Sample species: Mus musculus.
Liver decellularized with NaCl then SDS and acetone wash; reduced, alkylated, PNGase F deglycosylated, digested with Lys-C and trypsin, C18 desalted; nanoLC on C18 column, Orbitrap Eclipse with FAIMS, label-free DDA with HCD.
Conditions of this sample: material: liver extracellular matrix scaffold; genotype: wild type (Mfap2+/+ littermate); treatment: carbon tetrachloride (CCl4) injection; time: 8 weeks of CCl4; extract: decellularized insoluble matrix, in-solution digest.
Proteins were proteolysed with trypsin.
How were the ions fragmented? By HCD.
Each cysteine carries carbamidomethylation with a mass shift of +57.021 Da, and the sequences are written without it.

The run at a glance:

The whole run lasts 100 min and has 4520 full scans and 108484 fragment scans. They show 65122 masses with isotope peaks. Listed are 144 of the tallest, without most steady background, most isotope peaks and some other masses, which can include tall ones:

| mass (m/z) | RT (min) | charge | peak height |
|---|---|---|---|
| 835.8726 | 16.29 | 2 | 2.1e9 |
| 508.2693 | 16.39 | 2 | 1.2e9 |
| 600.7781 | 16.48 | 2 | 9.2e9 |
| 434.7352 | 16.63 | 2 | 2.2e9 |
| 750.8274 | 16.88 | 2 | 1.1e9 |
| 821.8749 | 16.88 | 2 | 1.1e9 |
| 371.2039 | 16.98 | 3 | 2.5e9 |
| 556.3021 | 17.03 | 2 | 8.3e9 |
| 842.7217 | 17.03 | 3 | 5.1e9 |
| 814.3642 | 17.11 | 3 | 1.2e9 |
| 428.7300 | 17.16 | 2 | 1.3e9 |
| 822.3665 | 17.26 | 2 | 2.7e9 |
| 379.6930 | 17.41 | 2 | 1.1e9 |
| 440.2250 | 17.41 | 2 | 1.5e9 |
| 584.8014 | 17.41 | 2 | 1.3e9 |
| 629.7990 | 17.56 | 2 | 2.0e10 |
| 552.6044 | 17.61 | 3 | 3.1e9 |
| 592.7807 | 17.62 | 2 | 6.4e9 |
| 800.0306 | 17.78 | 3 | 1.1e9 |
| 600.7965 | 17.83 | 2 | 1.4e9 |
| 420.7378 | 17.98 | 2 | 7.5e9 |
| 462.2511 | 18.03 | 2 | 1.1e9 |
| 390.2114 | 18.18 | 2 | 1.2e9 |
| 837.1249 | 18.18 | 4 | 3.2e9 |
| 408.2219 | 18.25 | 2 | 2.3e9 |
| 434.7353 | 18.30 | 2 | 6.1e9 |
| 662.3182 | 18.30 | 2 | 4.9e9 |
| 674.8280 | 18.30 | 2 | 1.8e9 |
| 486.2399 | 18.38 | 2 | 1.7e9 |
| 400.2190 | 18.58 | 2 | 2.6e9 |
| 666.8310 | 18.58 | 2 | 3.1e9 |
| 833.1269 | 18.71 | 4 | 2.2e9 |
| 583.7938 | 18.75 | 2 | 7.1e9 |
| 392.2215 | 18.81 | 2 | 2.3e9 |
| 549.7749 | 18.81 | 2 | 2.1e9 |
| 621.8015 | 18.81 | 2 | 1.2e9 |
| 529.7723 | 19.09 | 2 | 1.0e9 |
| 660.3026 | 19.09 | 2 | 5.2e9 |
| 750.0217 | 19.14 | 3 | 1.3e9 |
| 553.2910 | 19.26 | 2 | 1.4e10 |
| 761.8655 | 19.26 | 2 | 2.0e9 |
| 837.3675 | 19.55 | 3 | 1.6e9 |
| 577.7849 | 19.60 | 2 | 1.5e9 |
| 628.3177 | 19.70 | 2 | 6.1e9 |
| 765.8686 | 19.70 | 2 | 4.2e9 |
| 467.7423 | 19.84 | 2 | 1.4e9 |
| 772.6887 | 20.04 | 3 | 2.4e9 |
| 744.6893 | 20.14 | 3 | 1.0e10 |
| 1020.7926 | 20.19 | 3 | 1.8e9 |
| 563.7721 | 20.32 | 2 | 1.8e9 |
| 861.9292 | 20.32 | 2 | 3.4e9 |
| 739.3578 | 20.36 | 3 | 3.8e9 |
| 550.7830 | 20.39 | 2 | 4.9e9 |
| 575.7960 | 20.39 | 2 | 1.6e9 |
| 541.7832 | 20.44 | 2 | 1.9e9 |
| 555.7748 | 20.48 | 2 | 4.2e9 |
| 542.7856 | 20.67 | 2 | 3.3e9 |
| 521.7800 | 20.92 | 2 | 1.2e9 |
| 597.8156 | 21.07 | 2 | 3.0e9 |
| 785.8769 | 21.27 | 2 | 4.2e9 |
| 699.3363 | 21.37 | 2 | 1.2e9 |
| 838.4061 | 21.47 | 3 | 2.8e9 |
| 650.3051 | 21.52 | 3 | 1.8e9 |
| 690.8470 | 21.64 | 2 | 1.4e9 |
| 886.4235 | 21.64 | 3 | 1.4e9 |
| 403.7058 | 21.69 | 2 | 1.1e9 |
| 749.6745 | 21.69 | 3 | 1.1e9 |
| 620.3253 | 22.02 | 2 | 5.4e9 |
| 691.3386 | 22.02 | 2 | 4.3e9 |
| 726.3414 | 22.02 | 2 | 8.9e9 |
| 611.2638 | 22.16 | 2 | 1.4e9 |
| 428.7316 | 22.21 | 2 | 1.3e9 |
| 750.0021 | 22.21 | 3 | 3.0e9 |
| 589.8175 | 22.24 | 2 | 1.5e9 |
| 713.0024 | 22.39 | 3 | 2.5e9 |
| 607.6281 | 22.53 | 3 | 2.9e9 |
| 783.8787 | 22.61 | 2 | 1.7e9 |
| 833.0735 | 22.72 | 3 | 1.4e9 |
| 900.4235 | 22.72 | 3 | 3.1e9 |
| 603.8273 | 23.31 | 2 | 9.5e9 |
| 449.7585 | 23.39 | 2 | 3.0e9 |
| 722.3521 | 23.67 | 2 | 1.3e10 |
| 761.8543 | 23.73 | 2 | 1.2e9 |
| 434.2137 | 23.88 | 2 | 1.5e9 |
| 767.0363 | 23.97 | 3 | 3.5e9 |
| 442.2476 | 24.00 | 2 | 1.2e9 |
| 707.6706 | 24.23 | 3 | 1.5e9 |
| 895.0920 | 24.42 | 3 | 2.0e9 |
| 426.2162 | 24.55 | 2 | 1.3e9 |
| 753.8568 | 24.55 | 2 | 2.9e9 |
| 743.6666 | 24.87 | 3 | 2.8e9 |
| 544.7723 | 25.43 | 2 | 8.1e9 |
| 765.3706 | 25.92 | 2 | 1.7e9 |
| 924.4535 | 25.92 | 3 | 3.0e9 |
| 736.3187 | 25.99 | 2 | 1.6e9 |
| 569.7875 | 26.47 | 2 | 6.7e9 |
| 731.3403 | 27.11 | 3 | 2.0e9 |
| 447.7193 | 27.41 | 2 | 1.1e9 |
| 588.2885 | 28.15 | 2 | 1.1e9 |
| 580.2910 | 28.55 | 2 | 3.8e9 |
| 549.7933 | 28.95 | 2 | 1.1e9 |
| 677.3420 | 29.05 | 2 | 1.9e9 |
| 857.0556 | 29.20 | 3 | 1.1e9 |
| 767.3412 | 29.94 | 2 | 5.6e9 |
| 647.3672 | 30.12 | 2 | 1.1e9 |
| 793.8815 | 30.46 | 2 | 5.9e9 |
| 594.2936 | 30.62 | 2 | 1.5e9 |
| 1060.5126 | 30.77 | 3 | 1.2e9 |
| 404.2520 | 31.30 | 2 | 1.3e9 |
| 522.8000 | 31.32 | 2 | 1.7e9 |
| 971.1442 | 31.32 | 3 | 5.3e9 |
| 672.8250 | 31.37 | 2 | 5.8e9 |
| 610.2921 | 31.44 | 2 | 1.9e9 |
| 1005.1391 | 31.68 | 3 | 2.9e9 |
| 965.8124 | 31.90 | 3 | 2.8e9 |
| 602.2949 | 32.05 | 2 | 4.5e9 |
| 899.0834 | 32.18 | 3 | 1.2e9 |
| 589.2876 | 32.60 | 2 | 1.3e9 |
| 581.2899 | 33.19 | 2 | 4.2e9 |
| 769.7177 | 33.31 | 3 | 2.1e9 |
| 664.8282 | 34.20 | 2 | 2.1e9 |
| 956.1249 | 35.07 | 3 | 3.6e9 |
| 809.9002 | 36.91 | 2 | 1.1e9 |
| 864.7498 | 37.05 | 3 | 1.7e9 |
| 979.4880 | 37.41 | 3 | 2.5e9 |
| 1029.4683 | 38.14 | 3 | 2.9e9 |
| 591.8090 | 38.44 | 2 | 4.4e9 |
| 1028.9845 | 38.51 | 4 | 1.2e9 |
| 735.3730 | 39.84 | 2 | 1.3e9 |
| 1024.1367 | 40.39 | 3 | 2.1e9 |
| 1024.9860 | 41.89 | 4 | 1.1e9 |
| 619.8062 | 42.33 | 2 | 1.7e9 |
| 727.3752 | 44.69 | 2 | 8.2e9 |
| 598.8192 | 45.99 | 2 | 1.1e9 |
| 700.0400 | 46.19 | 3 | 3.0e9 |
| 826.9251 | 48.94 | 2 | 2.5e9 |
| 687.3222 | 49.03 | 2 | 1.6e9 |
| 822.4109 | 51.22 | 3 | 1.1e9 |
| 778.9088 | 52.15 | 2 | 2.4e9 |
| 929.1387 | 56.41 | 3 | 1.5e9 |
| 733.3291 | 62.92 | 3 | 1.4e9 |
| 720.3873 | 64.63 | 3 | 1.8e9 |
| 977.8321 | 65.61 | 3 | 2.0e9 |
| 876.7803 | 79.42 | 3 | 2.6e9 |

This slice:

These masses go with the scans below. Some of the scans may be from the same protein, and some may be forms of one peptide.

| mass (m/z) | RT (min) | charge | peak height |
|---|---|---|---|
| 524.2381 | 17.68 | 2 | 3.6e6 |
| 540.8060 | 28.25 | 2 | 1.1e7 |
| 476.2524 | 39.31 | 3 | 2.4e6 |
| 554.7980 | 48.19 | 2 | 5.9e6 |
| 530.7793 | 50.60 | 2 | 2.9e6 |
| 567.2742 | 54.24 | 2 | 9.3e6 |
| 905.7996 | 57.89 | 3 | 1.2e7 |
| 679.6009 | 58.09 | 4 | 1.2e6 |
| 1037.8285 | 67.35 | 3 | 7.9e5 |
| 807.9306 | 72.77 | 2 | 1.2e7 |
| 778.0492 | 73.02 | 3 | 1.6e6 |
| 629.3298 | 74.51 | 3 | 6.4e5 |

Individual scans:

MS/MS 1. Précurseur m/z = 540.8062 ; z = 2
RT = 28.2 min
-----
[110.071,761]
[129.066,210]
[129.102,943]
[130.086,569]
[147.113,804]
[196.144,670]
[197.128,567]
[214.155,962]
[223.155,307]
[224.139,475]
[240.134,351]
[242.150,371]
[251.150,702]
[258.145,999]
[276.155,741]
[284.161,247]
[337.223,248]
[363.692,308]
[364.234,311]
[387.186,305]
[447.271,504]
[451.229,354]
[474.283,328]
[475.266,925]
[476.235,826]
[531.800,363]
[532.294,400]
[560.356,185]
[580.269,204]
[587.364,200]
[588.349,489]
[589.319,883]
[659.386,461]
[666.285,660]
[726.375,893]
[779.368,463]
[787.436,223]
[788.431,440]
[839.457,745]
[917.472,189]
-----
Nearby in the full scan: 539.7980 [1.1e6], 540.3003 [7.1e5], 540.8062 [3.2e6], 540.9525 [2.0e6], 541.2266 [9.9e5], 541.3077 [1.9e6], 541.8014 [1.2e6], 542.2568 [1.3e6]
Interpretation: QLLHLAEEK
Chance of being right: 99%
Source protein: Vigilin (Hdlbp, Q8VDJ3)
Peak identities: 110.071 immonium H | 129.102 y1-H2O+ | 130.086 y1-NH3+ | 147.113 y1+ | 214.155 a2+ | 223.155 int LH-CO | 224.139 b2-H2O+ | 242.150 b2+ | 251.150 int LH | 258.145 y2-H2O+ | 276.155 y2+ | 337.223 b3-H2O+ | 363.692 y6++ | 364.234 int LLH | 387.186 y3-H2O+ | 451.229 int HLAE | 474.283 b4-H2O+ | 475.266 b4-NH3+ | 476.235 y4+ | 531.800 parent-H2O++ | 532.294 parent-NH3++ | 587.364 b5-H2O+ | 588.349 b5-NH3+ | 589.319 y5+ | 659.386 b6-NH3+ | 726.375 y6+ | 788.431 b7-NH3+ | 839.457 y7+ | 917.472 b8-NH3+

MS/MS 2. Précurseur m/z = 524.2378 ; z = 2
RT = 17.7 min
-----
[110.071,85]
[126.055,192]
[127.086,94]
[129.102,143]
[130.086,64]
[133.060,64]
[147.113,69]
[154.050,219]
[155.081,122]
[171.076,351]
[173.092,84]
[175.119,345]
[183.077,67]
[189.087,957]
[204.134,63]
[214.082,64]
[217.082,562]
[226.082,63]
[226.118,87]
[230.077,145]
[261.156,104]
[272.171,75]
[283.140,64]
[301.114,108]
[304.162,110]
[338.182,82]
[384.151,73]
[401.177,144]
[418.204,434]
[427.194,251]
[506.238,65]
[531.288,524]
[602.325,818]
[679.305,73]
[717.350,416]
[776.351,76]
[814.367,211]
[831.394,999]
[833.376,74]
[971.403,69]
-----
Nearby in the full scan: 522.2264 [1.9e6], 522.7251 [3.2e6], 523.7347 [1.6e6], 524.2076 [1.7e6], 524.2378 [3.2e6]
Interpretation: SENDALNER
Chance of being right: 99%
Source protein: Microtubule-associated tumor suppressor 1 homolog (Mtus1, Q5HZI1)
Peak identities: 175.119 y1+ | 189.087 a2+ | 217.082 b2+ | 230.077 int ND | 301.114 int NDA | 304.162 y2+ | 401.177 y3-NH3+ | 418.204 y3+ | 531.288 y4+ | 602.325 y5+ | 717.350 y6+ | 814.367 y7-NH3+ | 831.394 y7+

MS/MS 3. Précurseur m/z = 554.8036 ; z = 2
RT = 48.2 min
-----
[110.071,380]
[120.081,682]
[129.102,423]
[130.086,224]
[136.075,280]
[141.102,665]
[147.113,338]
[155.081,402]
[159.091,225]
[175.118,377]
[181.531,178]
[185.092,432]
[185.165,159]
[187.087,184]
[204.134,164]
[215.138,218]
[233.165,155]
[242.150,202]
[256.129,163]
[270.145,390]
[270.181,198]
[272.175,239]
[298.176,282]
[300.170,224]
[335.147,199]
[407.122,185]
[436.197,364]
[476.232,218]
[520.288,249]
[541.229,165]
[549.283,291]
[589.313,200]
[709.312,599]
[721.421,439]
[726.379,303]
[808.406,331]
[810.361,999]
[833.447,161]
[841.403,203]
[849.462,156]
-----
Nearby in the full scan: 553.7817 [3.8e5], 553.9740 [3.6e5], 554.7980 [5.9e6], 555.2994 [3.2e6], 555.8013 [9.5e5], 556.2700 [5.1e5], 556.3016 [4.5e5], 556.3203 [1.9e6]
Relative to scan 1, the neutral mass is about 27.99 Da heavier. The peaks in common include that scan's y1+, y4+, y5+ and y6+. Shifted by that mass: scan 1's b2+ to 270.145.
Interpretation: (+27.99)-QLLHLAEEK
Chance of being right: 80%
Source protein: Vigilin (Hdlbp, Q8VDJ3), if the peptide is right
Peak identities: 110.071 immonium H | 129.102 y1-H2O+ | 130.086 y1-NH3+ | 147.113 y1+ | 242.150 a2+ | 270.145 b2+ | 476.232 y4+ | 520.288 b4+ | 589.313 y5+ | 726.379 y6+ | 833.447 b7+

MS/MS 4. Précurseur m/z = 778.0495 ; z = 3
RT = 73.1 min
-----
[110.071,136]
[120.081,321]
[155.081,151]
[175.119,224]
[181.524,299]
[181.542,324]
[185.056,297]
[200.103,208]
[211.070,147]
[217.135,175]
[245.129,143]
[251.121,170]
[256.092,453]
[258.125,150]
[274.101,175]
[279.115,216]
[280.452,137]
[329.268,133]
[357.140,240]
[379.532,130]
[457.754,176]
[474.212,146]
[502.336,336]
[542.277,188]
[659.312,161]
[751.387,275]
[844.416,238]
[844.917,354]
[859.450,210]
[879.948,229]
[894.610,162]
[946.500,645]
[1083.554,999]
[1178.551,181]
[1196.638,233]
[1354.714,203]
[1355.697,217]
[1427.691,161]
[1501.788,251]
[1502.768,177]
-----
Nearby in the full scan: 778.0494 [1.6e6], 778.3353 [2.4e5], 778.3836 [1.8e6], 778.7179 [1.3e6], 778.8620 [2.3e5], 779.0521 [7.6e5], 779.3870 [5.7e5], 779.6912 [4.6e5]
Interpretation: DSATAQAWFSAIHSNAGDLLTR
Chance of being right: 99%
Source protein: Beta-1-syntrophin (Sntb1, Q99L88)
Peak identities: 110.071 immonium H | 120.081 immonium F | 175.119 y1+ | 185.056 b2-H2O+ | 200.103 int AQ | 256.092 b3-H2O+ | 258.125 int AW | 274.101 b3+ | 357.140 b4-H2O+ | 502.336 y4+ | 542.277 y10++ | 751.387 y14++ | 844.416 y15++ | 844.917 y15++ M+1 | 859.450 y8+ | 879.948 y16++ | 946.500 y9+ | 1083.554 y10+ | 1196.638 y11+ | 1354.714 y13+ | 1501.788 y14+

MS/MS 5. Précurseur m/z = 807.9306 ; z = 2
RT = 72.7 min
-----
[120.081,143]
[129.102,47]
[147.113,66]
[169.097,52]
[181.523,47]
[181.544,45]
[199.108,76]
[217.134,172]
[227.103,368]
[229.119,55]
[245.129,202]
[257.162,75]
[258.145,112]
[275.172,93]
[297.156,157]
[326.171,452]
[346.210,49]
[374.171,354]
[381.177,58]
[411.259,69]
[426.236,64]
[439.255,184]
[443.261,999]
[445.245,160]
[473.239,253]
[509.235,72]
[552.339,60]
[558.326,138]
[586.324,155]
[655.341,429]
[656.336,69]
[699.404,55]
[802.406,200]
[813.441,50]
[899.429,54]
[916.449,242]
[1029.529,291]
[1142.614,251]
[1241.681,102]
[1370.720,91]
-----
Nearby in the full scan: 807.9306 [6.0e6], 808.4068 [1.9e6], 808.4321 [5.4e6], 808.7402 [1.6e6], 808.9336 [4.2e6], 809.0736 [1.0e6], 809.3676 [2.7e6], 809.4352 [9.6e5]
Interpretation: FPEVIINFPDPAQK
Chance of being right: 99%
Source protein: Vigilin (Hdlbp, Q8VDJ3)
Peak identities: 120.081 immonium F | 129.102 y1-H2O+ | 147.113 y1+ | 169.097 int PA | 199.108 int PE-CO | 217.134 a2+ | 227.103 int PE | 229.119 int EV | 245.129 b2+ | 257.162 y2-H2O+ | 258.145 y2-NH3+ | 275.172 y2+ | 297.156 int PAQ | 326.171 int PEV | 346.210 y3+ | 374.171 b3+ | 381.177 int PDPA | 426.236 y4-NH3+ | 439.255 int PEVI | 443.261 y4+ | 445.245 a4+ | 473.239 b4+ | 509.235 int PDPAQ | 552.339 int PEVII | 558.326 a5+ | 586.324 b5+ | 655.341 y6+ | 699.404 b6+ | 802.406 y7+ | 813.441 b7+ | 899.429 y8-NH3+ | 916.449 y8+ | 1029.529 y9+ | 1142.614 y10+ | 1241.681 y11+ | 1370.720 y12+

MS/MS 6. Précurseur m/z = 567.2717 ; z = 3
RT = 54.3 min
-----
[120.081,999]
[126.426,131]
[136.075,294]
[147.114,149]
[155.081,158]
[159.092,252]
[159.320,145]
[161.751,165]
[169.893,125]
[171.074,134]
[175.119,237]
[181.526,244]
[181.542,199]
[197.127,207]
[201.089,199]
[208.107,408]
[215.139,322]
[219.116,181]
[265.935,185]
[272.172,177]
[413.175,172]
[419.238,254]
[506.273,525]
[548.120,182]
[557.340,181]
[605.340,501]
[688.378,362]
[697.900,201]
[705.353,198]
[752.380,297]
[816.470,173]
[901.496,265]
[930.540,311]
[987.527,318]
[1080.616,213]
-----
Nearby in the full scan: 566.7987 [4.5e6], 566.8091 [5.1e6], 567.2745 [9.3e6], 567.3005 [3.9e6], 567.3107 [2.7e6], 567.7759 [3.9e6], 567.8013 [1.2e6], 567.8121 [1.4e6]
Interpretation: EIAEEYGGVM(+15.99)VSFPR
Chance of being right: 90%
Source protein: Vigilin (Hdlbp, Q8VDJ3)
Peak identities: 120.081 immonium F | 136.075 immonium Y | 175.119 y1+ | 215.139 a2+ | 272.172 y2+ | 419.238 y3+ | 506.273 y4+ | 605.340 y5+ | 688.378 y6-CH4SO+ | 752.380 y6+ | 901.496 y9-CH4SO+

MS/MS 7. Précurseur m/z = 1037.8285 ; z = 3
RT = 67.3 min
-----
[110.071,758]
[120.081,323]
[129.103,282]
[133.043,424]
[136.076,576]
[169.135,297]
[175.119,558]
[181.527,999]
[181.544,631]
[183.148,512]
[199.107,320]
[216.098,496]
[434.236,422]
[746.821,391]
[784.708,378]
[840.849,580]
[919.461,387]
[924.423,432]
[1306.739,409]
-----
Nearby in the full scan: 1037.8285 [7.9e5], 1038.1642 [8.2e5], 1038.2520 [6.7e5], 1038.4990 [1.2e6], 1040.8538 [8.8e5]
Interpretation: none found

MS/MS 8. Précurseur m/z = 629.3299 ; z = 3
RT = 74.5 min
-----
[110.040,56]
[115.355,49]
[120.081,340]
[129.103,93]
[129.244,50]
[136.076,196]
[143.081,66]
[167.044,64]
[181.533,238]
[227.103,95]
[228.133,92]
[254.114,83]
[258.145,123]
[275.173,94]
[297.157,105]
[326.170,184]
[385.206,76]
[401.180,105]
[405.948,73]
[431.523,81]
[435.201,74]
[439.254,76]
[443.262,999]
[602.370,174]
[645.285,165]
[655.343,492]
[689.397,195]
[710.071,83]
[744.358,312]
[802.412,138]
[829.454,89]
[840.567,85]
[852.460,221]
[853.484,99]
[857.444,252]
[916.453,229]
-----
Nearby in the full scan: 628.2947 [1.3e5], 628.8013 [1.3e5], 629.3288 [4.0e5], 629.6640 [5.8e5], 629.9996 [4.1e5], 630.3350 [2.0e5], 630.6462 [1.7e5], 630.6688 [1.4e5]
Against scan 5, the neutral mass is about 271.12 Da heavier. Shared peaks include scan 5's y2+, y4+, y6+, y7+ and y8+. Moved by the same mass: scan 5's b3+ to 645.285 (b5+ here), b4+ to 744.358 (b6+ here), b5+ to 857.444 (b7+ here).
Interpretation: (+27.99)-DKFPEVIINFPDPAQK
Chance of being right: 80%
Source protein: Vigilin (Hdlbp, Q8VDJ3), if the peptide is right
Peak identities: 120.081 immonium F | 129.103 y1-H2O+ | 227.103 int PE | 228.133 int IN | 254.114 b2-H2O+ | 258.145 y2-NH3+ | 275.173 y2+ | 297.157 int PAQ | 326.170 int PEV | 401.180 b3-H2O+ | 439.254 int PEVI | 443.262 y4+ | 645.285 b5+ | 655.343 y6+ | 744.358 b6+ | 802.412 y7+ | 857.444 b7+ | 916.453 y8+

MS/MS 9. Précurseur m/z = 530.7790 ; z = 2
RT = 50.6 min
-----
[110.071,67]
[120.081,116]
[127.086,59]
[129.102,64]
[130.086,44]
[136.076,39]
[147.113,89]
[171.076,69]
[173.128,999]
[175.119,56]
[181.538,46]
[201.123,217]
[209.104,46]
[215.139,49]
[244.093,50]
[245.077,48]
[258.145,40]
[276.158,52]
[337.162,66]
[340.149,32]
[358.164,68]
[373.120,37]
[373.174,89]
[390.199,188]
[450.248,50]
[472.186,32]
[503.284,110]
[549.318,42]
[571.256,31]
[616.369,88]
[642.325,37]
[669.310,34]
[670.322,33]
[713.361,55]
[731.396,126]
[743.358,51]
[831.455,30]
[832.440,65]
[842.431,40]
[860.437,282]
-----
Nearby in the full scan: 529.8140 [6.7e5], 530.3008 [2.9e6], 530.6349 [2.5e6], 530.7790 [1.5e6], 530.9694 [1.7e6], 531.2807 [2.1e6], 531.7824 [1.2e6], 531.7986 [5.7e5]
Interpretation: SLEDLLNEK
Chance of being right: 99%
Source protein: Microtubule-associated tumor suppressor 1 homolog (Mtus1, Q5HZI1)
Peak identities: 129.102 y1-H2O+ | 130.086 y1-NH3+ | 147.113 y1+ | 173.128 a2+ | 201.123 b2+ | 244.093 int NE | 245.077 int ED | 258.145 y2-H2O+ | 276.158 y2+ | 340.149 int LED-H2O | 358.164 int LED | 373.174 y3-NH3+ | 390.199 y3+ | 503.284 y4+ | 616.369 y5+ | 731.396 y6+ | 842.431 y7-H2O+ | 860.437 y7+

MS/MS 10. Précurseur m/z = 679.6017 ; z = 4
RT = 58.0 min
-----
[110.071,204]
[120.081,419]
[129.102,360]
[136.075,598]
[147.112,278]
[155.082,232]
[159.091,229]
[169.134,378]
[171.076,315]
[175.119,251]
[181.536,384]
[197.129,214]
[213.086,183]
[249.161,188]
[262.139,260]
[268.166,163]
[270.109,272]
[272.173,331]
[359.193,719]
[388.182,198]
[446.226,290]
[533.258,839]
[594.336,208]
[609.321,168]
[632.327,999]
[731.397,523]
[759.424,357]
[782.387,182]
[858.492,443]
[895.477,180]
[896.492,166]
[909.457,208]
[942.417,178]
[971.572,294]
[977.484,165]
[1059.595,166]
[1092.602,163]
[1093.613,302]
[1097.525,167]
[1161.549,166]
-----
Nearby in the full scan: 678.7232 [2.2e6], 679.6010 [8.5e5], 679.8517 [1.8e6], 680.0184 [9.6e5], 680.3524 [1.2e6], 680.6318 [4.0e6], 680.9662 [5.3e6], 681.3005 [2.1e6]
Interpretation: IGPVEVENALAEHPAVAESAVVSSPDK
Chance of being right: 90%
Source protein: Acyl-coenzyme A synthetase ACSM1, mitochondrial (Acsm1, Q91VA0)
Peak identities: 110.071 immonium H | 129.102 y1-H2O+ | 147.112 y1+ | 262.139 y2+ | 268.166 b3+ | 359.193 y3+ | 446.226 y4+ | 533.258 y5+ | 632.327 y6+ | 731.397 y7+ | 909.457 b9+

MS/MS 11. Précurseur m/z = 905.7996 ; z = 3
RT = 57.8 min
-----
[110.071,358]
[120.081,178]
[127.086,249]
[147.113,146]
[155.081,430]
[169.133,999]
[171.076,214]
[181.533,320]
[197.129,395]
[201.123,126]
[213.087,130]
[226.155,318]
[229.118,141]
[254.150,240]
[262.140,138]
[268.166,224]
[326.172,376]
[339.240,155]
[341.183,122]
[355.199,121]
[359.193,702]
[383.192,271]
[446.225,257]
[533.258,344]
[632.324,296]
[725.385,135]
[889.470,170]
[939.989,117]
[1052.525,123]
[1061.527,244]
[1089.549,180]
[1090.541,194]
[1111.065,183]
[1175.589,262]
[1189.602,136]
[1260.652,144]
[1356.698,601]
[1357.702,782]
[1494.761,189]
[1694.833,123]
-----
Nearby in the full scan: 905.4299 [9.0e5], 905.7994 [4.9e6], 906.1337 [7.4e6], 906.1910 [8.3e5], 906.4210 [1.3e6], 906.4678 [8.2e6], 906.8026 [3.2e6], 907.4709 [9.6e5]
Same neutral mass as scan 10, at another charge and at about the same time. Recurring here: scan 10's b3+, y1+, y2+, y3+, y4+, y5+ and y6+.
Interpretation: IGPVEVENALAEHPAVAESAVVSSPDK
Chance of being right: 90%
Source protein: Acyl-coenzyme A synthetase ACSM1, mitochondrial (Acsm1, Q91VA0)
Peak identities: 110.071 immonium H | 147.113 y1+ | 254.150 int GPV | 262.140 y2+ | 268.166 b3+ | 326.172 int PVE | 341.183 y3-H2O+ | 359.193 y3+ | 383.192 int GPVE | 446.225 y4+ | 533.258 y5+ | 632.324 y6+ | 889.470 y9+ | 1052.525 y21-NH3++ | 1089.549 y11+ | 1356.698 y14+ | 1357.702 y14+ M+1

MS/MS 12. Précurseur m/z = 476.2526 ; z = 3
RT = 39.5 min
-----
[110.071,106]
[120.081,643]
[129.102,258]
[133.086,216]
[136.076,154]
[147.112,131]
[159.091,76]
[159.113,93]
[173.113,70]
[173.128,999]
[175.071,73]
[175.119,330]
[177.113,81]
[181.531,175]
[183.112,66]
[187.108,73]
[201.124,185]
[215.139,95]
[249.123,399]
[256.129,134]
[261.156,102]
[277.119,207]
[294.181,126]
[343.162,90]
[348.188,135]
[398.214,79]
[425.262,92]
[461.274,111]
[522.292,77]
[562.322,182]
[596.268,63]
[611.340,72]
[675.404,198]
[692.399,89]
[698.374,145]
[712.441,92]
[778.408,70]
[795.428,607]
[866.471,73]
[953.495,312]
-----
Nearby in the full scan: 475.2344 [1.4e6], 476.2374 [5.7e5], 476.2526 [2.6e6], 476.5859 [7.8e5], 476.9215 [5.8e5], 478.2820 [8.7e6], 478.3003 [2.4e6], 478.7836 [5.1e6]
Interpretation: TVSSVSAPSWLHR
Chance of being right: 99%
Source protein: Vigilin (Hdlbp, Q8VDJ3)
Peak identities: 110.071 immonium H | 159.091 immonium W | 159.113 int VS-CO | 173.128 a2+ | 175.071 int SS | 175.119 y1+ | 183.112 b2-H2O+ | 187.108 int VS | 201.124 b2+ | 256.129 int SAP | 343.162 int SAPS | 398.214 y6++ | 425.262 y3+ | 611.340 y4+ | 698.374 y5+ | 778.408 y6-NH3+ | 795.428 y6+ | 866.471 y7+ | 953.495 y8+

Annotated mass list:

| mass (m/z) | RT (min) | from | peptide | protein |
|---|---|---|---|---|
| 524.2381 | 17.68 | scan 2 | SENDALNER | Mtus1 |
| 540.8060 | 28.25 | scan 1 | QLLHLAEEK | Hdlbp |
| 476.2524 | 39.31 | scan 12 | TVSSVSAPSWLHR | Hdlbp |
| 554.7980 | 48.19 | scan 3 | (+27.99)-QLLHLAEEK (uncertain) | Hdlbp, if the peptide is right |
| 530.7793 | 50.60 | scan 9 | SLEDLLNEK | Mtus1 |
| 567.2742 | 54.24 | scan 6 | EIAEEYGGVM(+15.99)VSFPR | Hdlbp |
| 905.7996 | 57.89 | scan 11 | IGPVEVENALAEHPAVAESAVVSSPDK | Acsm1 |
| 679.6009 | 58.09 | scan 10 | IGPVEVENALAEHPAVAESAVVSSPDK | Acsm1 |
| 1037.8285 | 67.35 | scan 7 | unknown | - |
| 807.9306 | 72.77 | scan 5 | FPEVIINFPDPAQK | Hdlbp |
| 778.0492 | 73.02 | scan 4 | DSATAQAWFSAIHSNAGDLLTR | Sntb1 |
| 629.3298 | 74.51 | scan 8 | (+27.99)-DKFPEVIINFPDPAQK (uncertain) | Hdlbp, if the peptide is right |

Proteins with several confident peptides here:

- Scans 1, 5, 6 and 12: 4 peptides of Vigilin (Hdlbp, Q8VDJ3). These scans cover residues 365-377, 537-550, 715-723 and 825-839 of its 1268 residues. Scans 3 and 8 may belong here too.
- Scans 2 and 9: 2 peptides of Microtubule-associated tumor suppressor 1 homolog (Mtus1, Q5HZI1). These scans cover residues 1023-1031 and 1044-1052 of its 1210 residues.